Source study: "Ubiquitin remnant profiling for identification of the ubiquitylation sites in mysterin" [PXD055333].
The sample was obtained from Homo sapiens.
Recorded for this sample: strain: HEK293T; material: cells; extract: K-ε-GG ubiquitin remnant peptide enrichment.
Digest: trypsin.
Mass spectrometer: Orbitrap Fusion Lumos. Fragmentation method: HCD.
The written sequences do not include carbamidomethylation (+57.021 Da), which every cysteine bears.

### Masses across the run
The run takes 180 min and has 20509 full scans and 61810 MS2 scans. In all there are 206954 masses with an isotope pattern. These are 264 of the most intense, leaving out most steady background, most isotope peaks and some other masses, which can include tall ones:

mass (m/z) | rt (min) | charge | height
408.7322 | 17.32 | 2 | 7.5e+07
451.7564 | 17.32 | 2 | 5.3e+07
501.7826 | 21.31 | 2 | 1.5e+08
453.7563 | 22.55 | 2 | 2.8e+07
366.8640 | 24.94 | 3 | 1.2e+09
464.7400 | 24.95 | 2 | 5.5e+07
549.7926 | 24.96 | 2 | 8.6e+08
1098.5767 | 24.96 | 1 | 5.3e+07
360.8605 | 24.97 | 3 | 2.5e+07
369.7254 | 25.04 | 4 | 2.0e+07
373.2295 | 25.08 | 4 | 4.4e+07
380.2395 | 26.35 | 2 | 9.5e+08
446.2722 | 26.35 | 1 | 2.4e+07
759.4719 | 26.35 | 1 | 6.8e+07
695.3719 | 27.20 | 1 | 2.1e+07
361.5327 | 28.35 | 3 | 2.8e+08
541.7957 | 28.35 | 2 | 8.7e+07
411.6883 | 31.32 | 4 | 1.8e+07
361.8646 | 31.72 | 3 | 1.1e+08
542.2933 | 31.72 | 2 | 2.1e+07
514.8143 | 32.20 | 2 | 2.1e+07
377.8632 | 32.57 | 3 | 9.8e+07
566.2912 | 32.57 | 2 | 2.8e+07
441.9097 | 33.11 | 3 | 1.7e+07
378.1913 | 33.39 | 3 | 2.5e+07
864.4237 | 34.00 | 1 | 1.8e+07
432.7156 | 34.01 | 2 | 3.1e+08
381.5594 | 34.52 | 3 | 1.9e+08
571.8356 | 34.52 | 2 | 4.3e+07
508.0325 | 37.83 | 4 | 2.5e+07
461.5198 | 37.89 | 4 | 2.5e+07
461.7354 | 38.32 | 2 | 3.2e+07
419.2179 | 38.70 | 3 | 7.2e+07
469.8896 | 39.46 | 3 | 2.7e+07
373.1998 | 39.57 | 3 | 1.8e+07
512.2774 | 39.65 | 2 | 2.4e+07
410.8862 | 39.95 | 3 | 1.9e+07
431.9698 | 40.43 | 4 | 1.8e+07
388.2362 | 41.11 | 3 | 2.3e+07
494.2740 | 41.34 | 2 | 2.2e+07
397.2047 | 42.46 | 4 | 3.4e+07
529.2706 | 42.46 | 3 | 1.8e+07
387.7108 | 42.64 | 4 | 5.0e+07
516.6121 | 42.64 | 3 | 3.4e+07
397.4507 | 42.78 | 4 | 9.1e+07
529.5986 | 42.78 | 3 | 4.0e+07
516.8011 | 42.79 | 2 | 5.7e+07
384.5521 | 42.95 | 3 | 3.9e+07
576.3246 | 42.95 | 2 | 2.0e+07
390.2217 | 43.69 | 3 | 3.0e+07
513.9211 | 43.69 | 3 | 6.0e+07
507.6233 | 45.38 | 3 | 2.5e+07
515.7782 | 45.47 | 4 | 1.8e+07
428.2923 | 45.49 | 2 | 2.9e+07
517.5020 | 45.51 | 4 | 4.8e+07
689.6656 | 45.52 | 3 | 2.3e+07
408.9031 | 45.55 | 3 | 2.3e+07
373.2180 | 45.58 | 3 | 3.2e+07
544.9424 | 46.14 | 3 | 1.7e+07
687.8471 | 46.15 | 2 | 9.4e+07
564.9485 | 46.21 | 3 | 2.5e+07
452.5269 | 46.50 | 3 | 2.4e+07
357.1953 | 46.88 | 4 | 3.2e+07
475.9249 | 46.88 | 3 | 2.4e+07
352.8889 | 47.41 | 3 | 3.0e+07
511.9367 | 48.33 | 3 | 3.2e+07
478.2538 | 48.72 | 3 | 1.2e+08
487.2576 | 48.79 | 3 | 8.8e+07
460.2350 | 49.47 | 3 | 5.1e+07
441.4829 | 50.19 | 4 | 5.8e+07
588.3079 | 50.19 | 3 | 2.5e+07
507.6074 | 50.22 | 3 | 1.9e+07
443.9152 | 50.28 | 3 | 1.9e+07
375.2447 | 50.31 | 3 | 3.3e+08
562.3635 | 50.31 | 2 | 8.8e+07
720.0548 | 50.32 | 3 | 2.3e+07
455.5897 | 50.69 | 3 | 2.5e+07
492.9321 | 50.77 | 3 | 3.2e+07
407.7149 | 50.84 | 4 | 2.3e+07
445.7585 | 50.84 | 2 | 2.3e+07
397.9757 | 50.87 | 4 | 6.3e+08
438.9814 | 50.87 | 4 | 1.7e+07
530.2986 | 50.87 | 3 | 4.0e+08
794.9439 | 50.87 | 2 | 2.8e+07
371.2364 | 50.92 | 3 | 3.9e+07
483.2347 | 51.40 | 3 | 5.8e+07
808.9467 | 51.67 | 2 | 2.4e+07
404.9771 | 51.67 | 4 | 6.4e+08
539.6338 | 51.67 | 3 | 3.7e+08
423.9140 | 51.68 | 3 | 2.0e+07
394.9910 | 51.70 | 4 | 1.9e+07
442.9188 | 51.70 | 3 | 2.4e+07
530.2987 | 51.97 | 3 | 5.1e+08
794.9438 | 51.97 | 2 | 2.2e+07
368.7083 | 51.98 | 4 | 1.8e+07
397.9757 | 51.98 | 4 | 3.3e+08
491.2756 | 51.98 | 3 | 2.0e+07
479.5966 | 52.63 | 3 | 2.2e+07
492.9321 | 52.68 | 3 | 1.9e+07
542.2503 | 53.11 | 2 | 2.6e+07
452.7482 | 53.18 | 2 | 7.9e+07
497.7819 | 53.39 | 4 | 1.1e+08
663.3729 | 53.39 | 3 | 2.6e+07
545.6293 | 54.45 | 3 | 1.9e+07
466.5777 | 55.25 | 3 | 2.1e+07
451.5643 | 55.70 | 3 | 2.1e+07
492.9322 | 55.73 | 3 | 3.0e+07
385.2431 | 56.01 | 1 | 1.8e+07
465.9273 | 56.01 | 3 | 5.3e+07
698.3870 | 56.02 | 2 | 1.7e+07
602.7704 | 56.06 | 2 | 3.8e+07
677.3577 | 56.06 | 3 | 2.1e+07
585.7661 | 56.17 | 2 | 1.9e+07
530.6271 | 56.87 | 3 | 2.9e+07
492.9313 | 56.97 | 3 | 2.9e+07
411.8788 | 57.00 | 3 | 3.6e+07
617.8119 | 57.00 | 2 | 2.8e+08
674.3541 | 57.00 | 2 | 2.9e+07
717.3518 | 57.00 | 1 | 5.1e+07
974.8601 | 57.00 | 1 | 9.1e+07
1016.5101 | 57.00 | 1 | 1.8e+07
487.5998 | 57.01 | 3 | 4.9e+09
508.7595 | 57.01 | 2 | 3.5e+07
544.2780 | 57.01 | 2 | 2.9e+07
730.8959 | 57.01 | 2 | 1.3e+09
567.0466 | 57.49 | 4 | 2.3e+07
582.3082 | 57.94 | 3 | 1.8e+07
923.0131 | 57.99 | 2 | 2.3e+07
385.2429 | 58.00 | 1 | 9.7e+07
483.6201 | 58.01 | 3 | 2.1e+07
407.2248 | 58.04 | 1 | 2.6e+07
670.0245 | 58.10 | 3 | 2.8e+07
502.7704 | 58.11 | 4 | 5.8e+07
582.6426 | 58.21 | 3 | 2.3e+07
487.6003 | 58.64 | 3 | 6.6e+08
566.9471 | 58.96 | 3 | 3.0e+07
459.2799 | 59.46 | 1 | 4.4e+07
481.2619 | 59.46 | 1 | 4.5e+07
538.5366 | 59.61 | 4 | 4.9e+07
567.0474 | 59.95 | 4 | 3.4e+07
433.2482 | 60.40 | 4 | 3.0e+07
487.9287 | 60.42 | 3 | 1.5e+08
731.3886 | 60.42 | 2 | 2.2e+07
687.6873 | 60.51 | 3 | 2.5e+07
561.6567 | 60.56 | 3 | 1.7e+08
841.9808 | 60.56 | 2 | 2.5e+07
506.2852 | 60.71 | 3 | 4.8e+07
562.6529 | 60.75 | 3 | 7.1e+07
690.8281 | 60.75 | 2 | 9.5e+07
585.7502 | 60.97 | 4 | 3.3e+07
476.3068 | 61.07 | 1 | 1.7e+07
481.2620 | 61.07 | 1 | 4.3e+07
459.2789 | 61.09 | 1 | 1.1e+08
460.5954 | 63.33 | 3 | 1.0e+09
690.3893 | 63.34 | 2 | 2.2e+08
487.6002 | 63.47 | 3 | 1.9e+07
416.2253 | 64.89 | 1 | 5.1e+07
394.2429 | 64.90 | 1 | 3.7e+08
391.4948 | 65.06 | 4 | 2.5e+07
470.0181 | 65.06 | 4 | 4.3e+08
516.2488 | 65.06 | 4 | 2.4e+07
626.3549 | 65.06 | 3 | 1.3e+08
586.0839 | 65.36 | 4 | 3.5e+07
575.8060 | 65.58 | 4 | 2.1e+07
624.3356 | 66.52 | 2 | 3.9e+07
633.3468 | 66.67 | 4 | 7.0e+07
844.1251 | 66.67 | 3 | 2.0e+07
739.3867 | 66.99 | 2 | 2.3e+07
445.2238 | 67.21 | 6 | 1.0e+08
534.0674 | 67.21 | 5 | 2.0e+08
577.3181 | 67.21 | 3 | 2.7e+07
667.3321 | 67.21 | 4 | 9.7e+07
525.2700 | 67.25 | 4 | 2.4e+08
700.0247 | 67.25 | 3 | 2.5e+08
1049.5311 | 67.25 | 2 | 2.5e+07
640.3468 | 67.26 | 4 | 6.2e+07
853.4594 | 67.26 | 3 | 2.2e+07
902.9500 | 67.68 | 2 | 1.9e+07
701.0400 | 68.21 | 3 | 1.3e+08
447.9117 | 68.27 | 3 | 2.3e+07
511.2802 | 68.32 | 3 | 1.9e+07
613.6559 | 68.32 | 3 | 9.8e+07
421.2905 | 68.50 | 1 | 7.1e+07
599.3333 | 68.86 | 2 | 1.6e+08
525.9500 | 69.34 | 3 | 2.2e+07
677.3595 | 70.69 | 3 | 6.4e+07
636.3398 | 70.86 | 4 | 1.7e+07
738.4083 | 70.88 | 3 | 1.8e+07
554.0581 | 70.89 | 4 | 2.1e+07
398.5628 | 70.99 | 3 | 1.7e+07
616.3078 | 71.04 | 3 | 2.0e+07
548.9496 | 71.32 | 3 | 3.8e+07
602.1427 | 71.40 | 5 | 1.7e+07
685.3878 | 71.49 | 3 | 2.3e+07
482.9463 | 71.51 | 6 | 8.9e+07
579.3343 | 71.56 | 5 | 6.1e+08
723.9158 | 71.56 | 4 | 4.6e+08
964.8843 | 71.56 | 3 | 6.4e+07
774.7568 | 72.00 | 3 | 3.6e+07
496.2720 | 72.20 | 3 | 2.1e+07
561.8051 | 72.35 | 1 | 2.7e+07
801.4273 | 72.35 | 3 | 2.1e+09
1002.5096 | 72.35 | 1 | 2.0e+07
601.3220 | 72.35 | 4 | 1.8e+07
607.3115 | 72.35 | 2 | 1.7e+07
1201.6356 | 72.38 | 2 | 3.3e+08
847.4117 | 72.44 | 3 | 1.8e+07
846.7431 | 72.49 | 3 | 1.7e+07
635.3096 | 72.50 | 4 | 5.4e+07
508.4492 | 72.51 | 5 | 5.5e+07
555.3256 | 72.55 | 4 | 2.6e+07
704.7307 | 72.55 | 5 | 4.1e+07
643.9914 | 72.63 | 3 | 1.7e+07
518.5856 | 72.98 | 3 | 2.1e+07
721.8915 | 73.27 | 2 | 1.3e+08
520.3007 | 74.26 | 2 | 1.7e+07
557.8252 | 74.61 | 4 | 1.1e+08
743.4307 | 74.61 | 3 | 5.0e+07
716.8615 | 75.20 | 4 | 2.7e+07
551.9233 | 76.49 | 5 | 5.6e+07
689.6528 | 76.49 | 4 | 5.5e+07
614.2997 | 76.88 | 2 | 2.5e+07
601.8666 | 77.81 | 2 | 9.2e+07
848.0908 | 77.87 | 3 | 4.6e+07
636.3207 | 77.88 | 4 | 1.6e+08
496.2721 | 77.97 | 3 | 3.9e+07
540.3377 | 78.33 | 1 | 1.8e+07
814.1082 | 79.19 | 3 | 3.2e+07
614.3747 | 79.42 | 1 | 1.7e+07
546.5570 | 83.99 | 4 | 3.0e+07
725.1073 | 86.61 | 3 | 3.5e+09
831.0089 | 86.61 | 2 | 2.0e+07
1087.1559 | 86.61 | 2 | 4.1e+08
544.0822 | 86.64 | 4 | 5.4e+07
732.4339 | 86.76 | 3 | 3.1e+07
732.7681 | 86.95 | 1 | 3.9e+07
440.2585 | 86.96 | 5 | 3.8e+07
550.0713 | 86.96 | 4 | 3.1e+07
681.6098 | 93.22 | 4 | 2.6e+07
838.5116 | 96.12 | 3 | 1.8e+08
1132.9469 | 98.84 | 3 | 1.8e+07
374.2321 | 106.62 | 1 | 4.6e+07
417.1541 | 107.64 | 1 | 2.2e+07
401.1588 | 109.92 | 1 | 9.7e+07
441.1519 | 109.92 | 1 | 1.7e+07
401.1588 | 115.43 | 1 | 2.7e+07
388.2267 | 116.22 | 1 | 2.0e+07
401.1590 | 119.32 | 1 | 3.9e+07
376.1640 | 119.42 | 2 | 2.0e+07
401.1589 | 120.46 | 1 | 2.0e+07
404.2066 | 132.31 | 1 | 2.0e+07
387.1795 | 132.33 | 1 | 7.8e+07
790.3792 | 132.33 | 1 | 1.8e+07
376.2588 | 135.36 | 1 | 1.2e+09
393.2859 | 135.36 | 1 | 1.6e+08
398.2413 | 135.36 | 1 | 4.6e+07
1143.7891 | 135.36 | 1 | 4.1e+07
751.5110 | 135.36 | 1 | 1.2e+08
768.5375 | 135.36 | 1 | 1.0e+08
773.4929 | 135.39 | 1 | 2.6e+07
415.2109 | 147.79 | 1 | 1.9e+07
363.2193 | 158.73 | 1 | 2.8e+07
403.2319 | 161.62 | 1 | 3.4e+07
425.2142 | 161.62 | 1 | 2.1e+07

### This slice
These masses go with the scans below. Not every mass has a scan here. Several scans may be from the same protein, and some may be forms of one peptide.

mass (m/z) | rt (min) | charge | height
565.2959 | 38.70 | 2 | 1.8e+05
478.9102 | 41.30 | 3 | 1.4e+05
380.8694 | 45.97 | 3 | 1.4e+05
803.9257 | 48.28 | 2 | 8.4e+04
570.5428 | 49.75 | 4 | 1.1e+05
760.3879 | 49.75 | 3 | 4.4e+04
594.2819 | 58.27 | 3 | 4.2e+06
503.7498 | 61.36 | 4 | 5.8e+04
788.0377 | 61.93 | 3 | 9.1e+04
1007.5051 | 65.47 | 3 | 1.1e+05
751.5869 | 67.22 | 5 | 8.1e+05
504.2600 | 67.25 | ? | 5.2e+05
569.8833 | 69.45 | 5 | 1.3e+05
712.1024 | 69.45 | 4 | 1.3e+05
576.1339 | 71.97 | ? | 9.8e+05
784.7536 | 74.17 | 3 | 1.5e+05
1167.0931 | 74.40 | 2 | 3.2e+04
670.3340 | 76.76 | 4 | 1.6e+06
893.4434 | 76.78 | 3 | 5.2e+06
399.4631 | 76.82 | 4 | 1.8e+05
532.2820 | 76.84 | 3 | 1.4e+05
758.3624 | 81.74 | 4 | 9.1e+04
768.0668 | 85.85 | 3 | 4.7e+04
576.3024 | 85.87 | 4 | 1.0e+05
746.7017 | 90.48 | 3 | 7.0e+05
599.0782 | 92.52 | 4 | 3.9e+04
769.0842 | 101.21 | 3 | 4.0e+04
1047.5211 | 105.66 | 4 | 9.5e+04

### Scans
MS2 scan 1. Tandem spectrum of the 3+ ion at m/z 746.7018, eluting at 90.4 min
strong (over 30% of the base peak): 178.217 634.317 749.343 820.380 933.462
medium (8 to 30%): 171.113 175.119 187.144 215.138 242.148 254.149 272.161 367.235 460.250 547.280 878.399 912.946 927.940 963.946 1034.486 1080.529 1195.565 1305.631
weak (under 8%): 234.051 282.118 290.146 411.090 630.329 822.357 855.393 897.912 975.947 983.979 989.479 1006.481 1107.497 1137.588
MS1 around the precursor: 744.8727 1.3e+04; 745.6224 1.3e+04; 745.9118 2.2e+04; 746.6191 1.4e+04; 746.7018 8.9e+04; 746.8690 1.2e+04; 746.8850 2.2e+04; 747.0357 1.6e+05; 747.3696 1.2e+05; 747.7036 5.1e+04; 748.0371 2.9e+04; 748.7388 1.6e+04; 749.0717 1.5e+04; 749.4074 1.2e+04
Rank 1: VAAM(+15.99)QHGPLPTWM(+15.99)ETPRQR
Certainty: very low
Other candidates: none in contention
Annotated peaks: 933.462 (y7); 1034.486 (y17²⁺); 1305.631 (b12); 242.148 (b3); 171.113 (b2); 175.119 (y1)

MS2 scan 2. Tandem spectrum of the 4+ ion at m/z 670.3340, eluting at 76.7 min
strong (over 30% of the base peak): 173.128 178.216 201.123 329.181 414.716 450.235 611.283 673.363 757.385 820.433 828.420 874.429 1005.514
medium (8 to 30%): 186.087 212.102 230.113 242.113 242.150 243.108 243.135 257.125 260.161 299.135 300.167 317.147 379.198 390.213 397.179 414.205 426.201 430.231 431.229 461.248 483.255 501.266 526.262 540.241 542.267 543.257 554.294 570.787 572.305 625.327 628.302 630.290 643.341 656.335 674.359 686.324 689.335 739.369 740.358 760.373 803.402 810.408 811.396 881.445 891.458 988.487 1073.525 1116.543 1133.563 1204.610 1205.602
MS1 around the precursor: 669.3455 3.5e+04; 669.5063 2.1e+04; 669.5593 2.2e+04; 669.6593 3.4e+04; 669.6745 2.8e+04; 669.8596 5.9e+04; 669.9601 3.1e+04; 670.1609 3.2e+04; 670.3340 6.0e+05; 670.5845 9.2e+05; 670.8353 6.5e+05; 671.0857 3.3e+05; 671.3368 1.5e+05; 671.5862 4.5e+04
Rank 1: TVQTAAANAASTAASSAAQNAFK(+114.04)GNQI
Certainty: high
Other candidates: none in contention
Annotated peaks: 173.128 (a2); 201.123 (b2); 820.433 (y6); 757.385 (b8); 673.363 (y5); 828.420 (b9); 1005.514 (y8); 329.181 (b3); 542.267 (int K(+114.04)GNQ); 891.458 (y7); 242.150 (y2-H2O); 483.255 (b5-H2O); 572.305 (b6); 260.161 (y2); 803.402 (y6-NH3); 643.341 (b7); 431.229 (y4); 501.266 (b5); 988.487 (y8-NH3); 740.358 (b8-NH3); 1116.543 (y9-NH3); 625.327 (b7-H2O); 656.335 (y5-NH3); 811.396 (b9-NH3); 810.408 (b9-H2O); 243.135 (y2-NH3); 186.087 (int AN); 554.294 (b6-H2O); 212.102 (int QT-H2O); 317.147 (int AASS); 230.113 (int QT); 390.213 (int FK(+114.04)); 739.369 (b8-H2O); 881.445 (b10-H2O); 257.125 (int AAN); 430.231 (b4); 1133.563 (y9); 1204.610 (y10); 300.167 (int K(+114.04)G); 461.248 (int AFK(+114.04)); 243.108 (int QN)

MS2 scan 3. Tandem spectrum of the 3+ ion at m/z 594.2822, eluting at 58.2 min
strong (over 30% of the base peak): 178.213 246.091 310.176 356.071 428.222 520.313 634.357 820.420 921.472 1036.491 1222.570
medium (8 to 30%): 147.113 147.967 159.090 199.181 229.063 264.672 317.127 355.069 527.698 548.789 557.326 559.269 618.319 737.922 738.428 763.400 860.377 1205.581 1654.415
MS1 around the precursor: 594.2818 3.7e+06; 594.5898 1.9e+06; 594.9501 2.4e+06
Rank 1: MNAK(+114.04)WDTGENPIYK
Certainty: high
Other candidates: none in contention
Annotated peaks: 820.420 (y7); 1222.570 (y10); 1036.491 (y9); 921.472 (y8); 520.313 (y4); 310.176 (y2); 428.222 (int NAK(+114.04)); 246.091 (b2); 634.357 (y5); 763.400 (y6); 559.269 (b4); 317.127 (b3); 860.377 (b6); 229.063 (b2-NH3); 147.113 (y1); 159.090 (Imm-W)

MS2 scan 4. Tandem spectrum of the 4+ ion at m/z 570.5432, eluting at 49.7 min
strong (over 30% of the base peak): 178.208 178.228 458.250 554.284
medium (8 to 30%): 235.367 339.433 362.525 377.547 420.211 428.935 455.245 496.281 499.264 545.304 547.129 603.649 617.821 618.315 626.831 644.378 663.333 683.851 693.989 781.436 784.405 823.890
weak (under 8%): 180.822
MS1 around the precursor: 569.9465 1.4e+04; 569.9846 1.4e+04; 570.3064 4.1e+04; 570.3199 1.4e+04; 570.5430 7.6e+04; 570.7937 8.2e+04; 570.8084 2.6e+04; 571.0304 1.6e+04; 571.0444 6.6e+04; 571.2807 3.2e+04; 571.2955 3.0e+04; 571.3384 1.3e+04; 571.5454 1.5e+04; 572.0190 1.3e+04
Rank 1: GGENIK(+114.04)SINQQSGAHVELQR
Certainty: fairly high
Other candidates: none in contention
Annotated peaks: 554.284 (y10-NH3²⁺); 683.851 (y12²⁺); 618.315 (y11-NH3²⁺); 603.649 (y15³⁺); 545.304 (y4); 617.821 (y11-H2O²⁺); 781.436 (y6); 644.378 (y5); 626.831 (y11²⁺); 455.245 (y8²⁺)

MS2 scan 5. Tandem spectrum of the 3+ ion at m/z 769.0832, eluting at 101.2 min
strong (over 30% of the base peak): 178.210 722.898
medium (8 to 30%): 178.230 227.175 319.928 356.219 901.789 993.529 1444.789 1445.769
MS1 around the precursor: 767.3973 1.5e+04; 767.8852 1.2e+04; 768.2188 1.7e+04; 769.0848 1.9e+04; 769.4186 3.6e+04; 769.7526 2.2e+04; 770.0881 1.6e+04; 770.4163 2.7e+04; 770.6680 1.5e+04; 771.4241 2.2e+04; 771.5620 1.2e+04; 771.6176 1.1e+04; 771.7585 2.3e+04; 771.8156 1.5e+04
Rank 1: ILEFQVMPQLLNYLK(+114.04)ADR
Certainty: low
Other candidates: none in contention
Annotated peaks: 722.898 (y11²⁺); 1444.789 (y11); 227.175 (b2); 356.219 (b3)

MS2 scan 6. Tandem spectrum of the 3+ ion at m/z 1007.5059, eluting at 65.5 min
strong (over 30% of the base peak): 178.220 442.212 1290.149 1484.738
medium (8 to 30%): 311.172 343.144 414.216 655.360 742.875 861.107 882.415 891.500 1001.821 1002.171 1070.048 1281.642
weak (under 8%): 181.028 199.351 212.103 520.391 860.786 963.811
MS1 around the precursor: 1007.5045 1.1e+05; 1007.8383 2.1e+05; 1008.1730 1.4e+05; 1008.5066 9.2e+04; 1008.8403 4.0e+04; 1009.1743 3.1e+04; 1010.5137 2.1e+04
Rank 1: MPNVPNTQPAIMK(+114.04)PTEEHPAYTQIAK
Certainty: low
Other candidates: none in contention
Annotated peaks: 1290.149 (y22²⁺); 442.212 (b4); 1484.738 (y13); 1070.048 (y18²⁺); 891.500 (y8); 343.144 (b3); 414.216 (a4); 882.415 (b8); 1281.642 (y22-NH3²⁺); 742.875 (y13²⁺); 311.172 (int PNV); 1001.821 (p-NH3³⁺); 655.360 (int PAIMK(+114.04)); 212.103 (int PN)

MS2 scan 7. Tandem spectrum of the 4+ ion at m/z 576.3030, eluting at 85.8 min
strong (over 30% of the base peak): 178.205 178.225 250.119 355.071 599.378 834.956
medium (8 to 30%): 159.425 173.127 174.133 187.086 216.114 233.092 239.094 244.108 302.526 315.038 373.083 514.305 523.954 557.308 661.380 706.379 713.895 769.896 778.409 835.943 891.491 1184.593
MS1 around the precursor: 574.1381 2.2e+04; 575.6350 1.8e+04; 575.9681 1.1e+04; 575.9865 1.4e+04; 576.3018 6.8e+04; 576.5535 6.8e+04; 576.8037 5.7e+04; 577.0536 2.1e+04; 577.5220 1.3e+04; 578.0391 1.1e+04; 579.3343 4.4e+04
Rank 1: GWNYILEK(+114.04)YDGHLPIEIK
Certainty: fairly high
Other candidates: none in contention
Annotated peaks: 834.956 (y13²⁺); 599.378 (y5); 216.114 (a2); 244.108 (b2); 713.895 (y11²⁺); 891.491 (y14²⁺); 769.896 (y12-NH3²⁺); 778.409 (y12²⁺)

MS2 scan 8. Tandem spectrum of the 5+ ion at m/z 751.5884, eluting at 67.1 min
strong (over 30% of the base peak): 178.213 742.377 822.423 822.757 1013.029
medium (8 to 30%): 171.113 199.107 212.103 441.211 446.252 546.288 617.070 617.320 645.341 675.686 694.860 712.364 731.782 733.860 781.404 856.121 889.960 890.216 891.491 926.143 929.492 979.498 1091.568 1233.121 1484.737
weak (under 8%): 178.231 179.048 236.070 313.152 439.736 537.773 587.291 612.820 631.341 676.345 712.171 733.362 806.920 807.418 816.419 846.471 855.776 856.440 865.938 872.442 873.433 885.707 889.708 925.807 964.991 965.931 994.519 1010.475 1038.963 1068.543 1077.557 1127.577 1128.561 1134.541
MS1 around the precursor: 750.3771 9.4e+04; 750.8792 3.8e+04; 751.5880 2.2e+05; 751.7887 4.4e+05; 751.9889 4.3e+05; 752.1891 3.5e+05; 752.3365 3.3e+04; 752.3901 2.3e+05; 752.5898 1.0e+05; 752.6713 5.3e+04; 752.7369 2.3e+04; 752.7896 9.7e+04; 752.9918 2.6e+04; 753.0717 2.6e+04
Rank 1: TPPPGGVK(+114.04)MPNVPNTQPAIMKPTEEHPAYTQIAK
Certainty: fairly high
Other candidates: none in contention
Annotated peaks: 822.757 (y22³⁺ iso1); 822.423 (y22³⁺); 1013.029 (y18²⁺); 742.377 (b14-NH3²⁺); 171.113 (a2); 891.491 (y8); 926.143 (y25³⁺ iso1); 1233.121 (y22²⁺); 212.103 (int PN); 199.107 (b2); 441.211 (int PNTQ); 1484.737 (y13); 979.498 (b9); 446.252 (y8²⁺); 645.341 (b12²⁺); 675.686 (y18³⁺); 733.860 (y13-H2O²⁺); 925.807 (y25³⁺); 1068.543 (y19-NH3²⁺); 872.442 (y15²⁺); 587.291 (b11-NH3²⁺); 856.440 (b16-H2O²⁺); 313.152 (int PNT); 1127.577 (y20²⁺); 807.418 (y14²⁺ iso1); 806.920 (y14²⁺)

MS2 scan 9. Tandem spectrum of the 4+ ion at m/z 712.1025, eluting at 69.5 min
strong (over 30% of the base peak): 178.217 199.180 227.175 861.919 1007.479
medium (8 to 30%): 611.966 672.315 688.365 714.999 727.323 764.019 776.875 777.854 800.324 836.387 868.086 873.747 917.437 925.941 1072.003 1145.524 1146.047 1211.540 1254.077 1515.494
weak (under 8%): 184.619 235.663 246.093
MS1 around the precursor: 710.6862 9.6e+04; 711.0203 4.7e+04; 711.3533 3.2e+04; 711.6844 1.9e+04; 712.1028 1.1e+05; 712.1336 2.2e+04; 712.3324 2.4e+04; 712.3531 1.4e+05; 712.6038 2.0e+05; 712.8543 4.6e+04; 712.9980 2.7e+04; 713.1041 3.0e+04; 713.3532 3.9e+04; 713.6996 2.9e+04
Rank 1: LLLDTFEYQGLVK(+114.04)HTGGCHCGAVR
Certainty: fairly high
Other candidates: none in contention
Annotated peaks: 199.180 (a2); 861.919 (y15²⁺); 1007.479 (y17²⁺); 227.175 (b2); 1072.003 (y18²⁺); 917.437 (y16-NH3²⁺); 873.747 (y22³⁺); 714.999 (y18³⁺); 925.941 (y16²⁺); 1145.524 (y19²⁺); 776.875 (y13²⁺); 727.323 (y12²⁺); 764.019 (y19³⁺)

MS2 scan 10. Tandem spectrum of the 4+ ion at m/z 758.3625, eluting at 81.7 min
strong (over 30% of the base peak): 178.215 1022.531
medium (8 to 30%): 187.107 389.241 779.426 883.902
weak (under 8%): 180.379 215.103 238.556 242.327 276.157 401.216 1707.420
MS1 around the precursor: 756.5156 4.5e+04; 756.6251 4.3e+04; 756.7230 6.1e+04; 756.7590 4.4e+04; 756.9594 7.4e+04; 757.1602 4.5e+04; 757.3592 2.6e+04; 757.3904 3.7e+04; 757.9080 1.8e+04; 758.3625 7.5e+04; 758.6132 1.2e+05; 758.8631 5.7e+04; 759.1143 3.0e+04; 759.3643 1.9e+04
Rank 1: DVYKEHFQDDVFNEK(+114.04)GWNYILEK
Certainty: low
Other candidates: DVYK(+114.04)EHFQDDVFNEKGWNYILEK, very low
Too few site-determining ions to place the modification firmly.
Annotated peaks (first sequence): 1022.531 (y8); 187.107 (a2); 883.902 (b14²⁺); 779.426 (y6); 389.241 (y3); 215.103 (b2); 276.157 (y2)

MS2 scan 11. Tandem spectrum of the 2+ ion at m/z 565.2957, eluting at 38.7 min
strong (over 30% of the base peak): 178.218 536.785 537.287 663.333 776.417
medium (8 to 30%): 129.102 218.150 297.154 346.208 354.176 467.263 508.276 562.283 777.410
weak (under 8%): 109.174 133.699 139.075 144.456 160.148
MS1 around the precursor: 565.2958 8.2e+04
Rank 1: (-17.03)-QK(+114.04)LTSEGAAK
Certainty: high
Other candidates: none in contention
Annotated peaks: 776.417 (y8); 663.333 (y7); 354.176 (b2); 562.283 (y6); 218.150 (y2); 467.263 (b3); 346.208 (y4); 129.102 (y1-H2O)

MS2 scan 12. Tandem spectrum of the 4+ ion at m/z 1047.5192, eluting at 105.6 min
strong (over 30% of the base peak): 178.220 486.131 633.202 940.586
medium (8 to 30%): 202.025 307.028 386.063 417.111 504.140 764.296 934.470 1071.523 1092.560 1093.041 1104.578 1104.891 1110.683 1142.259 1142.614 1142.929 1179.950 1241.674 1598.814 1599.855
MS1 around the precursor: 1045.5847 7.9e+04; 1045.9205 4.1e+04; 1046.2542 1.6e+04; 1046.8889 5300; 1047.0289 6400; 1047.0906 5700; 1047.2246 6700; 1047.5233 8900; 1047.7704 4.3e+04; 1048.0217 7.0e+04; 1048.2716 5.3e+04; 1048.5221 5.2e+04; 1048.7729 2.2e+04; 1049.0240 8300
Rank 1: unidentified

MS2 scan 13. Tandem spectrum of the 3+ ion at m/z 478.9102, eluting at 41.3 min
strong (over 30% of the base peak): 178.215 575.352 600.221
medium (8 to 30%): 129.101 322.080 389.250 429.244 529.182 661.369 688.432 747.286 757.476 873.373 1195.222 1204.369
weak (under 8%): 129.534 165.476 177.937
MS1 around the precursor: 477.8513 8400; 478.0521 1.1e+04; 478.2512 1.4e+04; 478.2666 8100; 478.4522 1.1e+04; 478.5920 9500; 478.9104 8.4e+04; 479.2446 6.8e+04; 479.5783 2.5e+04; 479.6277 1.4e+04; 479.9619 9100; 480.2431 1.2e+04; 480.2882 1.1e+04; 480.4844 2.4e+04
Rank 1: HSSGCAFLSVK(+114.04)K
Certainty: fairly high
Other candidates: HSSGCAFLSVKK(+114.04), very low
Too few site-determining ions to place the modification firmly.
Annotated peaks (first sequence): 575.352 (y4); 600.221 (b6); 747.286 (b7); 389.250 (y2); 688.432 (y5); 529.182 (b5); 129.101 (y1-H2O); 429.244 (int SVK(+114.04))

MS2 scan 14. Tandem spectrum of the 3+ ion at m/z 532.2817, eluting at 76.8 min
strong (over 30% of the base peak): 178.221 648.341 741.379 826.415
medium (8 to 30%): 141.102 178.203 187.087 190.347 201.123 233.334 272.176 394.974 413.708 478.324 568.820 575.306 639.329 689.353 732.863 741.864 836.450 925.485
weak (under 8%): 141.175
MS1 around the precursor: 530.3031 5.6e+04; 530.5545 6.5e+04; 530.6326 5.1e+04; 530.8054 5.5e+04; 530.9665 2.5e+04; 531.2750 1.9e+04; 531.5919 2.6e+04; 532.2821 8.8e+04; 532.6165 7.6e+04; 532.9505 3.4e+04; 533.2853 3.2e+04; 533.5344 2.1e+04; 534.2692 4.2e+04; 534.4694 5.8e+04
Rank 1: LWEQLVHFHVMR
Certainty: fairly high
Other candidates: none in contention
Annotated peaks: 648.341 (y10²⁺); 741.379 (y11²⁺); 826.415 (y6); 639.329 (y10-H2O²⁺); 272.176 (a2); 925.485 (y7); 689.353 (y5); 575.306 (y9-NH3²⁺); 732.863 (y11-NH3²⁺); 413.708 (y6²⁺)

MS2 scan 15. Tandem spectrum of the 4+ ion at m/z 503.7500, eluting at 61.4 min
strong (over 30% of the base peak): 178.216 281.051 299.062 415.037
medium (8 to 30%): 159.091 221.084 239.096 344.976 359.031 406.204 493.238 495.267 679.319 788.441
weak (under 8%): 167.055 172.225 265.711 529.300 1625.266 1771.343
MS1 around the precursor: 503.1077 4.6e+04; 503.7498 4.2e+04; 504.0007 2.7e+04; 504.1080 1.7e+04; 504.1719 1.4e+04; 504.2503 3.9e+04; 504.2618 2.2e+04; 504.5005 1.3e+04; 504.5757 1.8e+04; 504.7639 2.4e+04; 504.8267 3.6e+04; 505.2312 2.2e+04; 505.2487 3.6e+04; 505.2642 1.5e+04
Rank 1: DGHLNK(+114.04)PICIAWSSSGR
Certainty: fairly high
Other candidates: none in contention
Annotated peaks: 493.238 (y5); 159.091 (Imm-W); 406.204 (y4); 679.319 (y6); 495.267 (b8²⁺)

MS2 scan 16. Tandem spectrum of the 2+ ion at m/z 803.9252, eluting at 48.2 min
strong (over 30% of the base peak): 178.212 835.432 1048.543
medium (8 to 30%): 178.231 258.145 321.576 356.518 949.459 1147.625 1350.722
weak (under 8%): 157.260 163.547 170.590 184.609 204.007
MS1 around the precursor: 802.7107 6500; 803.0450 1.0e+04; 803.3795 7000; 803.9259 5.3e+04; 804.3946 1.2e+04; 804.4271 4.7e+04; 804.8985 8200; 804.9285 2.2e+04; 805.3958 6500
Rank 1: SAVTTVVNPK(+114.04)YEGK
Certainty: medium
Other candidates: SAVTTVVNPKYEGK(+114.04), very low
Too few site-determining ions to place the modification firmly.
Annotated peaks (first sequence): 1048.543 (y8); 835.432 (y6); 258.145 (b3)

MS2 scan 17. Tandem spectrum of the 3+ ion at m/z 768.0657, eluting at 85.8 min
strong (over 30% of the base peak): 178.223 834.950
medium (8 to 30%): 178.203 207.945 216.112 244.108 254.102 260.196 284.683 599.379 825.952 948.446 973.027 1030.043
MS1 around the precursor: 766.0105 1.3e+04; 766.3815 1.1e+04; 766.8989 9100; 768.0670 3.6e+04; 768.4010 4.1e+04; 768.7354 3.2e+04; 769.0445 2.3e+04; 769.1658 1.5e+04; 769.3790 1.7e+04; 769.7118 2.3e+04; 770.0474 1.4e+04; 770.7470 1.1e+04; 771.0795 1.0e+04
The same neutral mass as scan 7, at another charge and at about the same time. The peaks in common include that scan's b2, y5 and y13²⁺.
Rank 1: GWNYILEK(+114.04)YDGHLPIEIK
Certainty: fairly high
Other candidates: none in contention
Annotated peaks: 834.950 (y13²⁺); 599.379 (y5); 244.108 (b2); 973.027 (y15²⁺); 1030.043 (y16²⁺); 260.196 (y2); 825.952 (y13-H2O²⁺); 216.112 (a2)

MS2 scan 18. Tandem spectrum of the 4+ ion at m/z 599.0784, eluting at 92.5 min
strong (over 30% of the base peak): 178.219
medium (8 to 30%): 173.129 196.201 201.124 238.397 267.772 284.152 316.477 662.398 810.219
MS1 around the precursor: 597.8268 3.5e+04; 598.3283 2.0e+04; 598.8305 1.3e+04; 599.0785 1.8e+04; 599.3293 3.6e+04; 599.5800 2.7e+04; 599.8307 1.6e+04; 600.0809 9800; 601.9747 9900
Rank 1: TVITEEFKVPDK(+114.04)MVGFIIGR
Certainty: very low
Other candidates: TVITEEFK(+114.04)VPDKMVGFIIGR, very low
Too few site-determining ions to place the modification firmly.
Annotated peaks (first sequence): 173.129 (a2); 662.398 (y6); 201.124 (b2)

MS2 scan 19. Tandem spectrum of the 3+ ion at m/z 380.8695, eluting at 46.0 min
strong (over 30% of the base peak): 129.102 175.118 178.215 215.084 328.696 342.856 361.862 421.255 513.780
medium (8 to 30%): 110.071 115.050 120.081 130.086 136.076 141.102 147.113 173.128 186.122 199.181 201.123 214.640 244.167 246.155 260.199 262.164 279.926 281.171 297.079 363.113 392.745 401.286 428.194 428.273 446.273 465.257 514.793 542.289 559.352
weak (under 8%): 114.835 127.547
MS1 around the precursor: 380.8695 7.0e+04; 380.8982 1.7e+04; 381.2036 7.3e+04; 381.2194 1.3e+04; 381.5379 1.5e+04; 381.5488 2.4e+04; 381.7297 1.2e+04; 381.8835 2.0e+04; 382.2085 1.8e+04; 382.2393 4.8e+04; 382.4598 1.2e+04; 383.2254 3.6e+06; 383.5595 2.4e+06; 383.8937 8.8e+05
Rank 1: no peptide assigned

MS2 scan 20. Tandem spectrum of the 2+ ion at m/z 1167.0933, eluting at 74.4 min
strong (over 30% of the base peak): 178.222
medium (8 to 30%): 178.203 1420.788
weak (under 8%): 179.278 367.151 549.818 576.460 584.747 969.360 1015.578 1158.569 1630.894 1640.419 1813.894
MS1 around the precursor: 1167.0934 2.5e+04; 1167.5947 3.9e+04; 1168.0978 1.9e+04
Rank 1: WDTGENPIYK(+114.04)SAVTTVVNPK
Certainty: low
Other candidates: none in contention
Annotated peaks: 1420.788 (y12); 1015.578 (y10); 1630.894 (y14); 1158.569 (p-NH3²⁺)

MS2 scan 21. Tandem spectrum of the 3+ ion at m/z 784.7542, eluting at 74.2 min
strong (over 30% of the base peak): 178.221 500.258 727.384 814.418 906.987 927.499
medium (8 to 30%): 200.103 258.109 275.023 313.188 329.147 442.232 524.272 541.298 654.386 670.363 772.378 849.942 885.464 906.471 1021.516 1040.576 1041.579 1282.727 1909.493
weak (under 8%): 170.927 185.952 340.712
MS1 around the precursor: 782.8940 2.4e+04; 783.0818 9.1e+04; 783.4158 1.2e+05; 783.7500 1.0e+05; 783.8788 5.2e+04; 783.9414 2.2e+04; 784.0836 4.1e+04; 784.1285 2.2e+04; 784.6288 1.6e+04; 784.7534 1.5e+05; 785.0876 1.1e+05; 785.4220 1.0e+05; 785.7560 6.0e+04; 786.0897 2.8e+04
Rank 1: LAQEVLGCQAK(+114.04)LLSGGLGGPNR
Certainty: high
Other candidates: none in contention
Annotated peaks: 814.418 (y9); 927.499 (y10); 727.384 (y8); 500.258 (y5); 1041.579 (y11 iso1); 849.942 (y16²⁺); 1040.576 (y11); 670.363 (y7); 442.232 (b4); 1282.727 (y12); 906.471 (y17²⁺); 541.298 (b5); 654.386 (b6); 329.147 (int AQE); 313.188 (b3); 258.109 (int QE); 200.103 (int AQ); 524.272 (b5-NH3)

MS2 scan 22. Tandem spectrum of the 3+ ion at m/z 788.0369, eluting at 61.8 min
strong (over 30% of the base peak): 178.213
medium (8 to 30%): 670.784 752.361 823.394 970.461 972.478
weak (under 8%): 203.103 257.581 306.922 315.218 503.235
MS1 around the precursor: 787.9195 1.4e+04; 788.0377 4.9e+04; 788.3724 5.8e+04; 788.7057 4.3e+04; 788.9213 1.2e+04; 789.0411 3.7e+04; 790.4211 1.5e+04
Rank 1: TTGASFEK(+114.04)AQQEFATGVM(+15.99)SNK
Certainty: low
Other candidates: none in contention
Annotated peaks: 752.361 (y7); 970.461 (y9); 823.394 (y8); 203.103 (b2)

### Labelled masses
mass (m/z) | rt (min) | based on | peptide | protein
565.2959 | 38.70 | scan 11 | (-17.03)-QK(+114.04)LTSEGAAK | CENPV
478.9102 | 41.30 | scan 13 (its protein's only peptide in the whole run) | HSSGCAFLSVK(+114.04)K (site uncertain) | BIRC5 (rests on one peptide)
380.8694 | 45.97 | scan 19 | unlabelled | -
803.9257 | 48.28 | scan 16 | SAVTTVVNPK(+114.04)YEGK (site uncertain) | ITGB1
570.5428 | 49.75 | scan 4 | GGENIK(+114.04)SINQQSGAHVELQR | FUBP3
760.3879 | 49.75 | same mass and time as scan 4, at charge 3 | GGENIK(+114.04)SINQQSGAHVELQR | FUBP3
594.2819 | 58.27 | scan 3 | MNAK(+114.04)WDTGENPIYK | ITGB1
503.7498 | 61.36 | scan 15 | DGHLNK(+114.04)PICIAWSSSGR | VCPIP1
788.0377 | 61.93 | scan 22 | TTGASFEK(+114.04)AQQEFATGVM(+15.99)SNK (uncertain) | SCAMP1, if the peptide is right
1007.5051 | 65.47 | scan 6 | MPNVPNTQPAIMK(+114.04)PTEEHPAYTQIAK (uncertain) | SCAMP1, if the peptide is right
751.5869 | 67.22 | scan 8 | TPPPGGVK(+114.04)MPNVPNTQPAIMKPTEEHPAYTQIAK | SCAMP1
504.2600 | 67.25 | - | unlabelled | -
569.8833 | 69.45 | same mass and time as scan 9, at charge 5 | LLLDTFEYQGLVK(+114.04)HTGGCHCGAVR | CENPV
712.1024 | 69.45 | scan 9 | LLLDTFEYQGLVK(+114.04)HTGGCHCGAVR | CENPV
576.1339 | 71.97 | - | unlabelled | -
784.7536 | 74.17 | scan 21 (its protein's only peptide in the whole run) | LAQEVLGCQAK(+114.04)LLSGGLGGPNR | ACTMAP (rests on one peptide)
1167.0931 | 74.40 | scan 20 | WDTGENPIYK(+114.04)SAVTTVVNPK (uncertain) | ITGB1, if the peptide is right
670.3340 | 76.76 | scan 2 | TVQTAAANAASTAASSAAQNAFK(+114.04)GNQI | SCAMP1
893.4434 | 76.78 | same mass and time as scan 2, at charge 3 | TVQTAAANAASTAASSAAQNAFK(+114.04)GNQI | SCAMP1
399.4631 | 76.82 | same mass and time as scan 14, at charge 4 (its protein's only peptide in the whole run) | LWEQLVHFHVMR | PSMG4 (rests on one peptide)
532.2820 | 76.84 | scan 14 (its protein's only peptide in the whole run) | LWEQLVHFHVMR | PSMG4 (rests on one peptide)
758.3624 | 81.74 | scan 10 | DVYKEHFQDDVFNEK(+114.04)GWNYILEK (site uncertain) | NAMPT
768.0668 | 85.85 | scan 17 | GWNYILEK(+114.04)YDGHLPIEIK | NAMPT
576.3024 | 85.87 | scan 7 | GWNYILEK(+114.04)YDGHLPIEIK | NAMPT
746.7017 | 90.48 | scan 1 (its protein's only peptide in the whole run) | VAAM(+15.99)QHGPLPTWM(+15.99)ETPRQR (only a guess) | GPR61, if the peptide is right (rests on one peptide)
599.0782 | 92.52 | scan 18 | TVITEEFKVPDK(+114.04)MVGFIIGR (only a guess) | FUBP3, if the peptide is right
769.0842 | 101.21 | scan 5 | ILEFQVMPQLLNYLK(+114.04)ADR (uncertain) | PDCD2, if the peptide is right
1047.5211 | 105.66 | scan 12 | unlabelled | -

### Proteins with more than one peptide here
- Scans 2 and 8: 2 peptides of Secretory carrier-associated membrane protein 1 (SCAMP1, O15126). These scans cover residues 45-78 and 312-338 of its 338 residues. Scans 6 and 22 may belong here too.
- Scans 3 and 16: 2 peptides of Integrin beta-1 (ITGB1, P05556). These scans cover residues 771-798 of its 798 residues. Scan 20 may belong here too.
- Scans 7, 10 and 17: 2 peptides of Nicotinamide phosphoribosyltransferase (NAMPT, P43490). These scans cover residues 85-117 of its 491 residues.
- Scans 9 and 11: 2 peptides of Centromere protein V (CENPV, Q7Z7K6). These scans cover residues 125-158 of its 275 residues.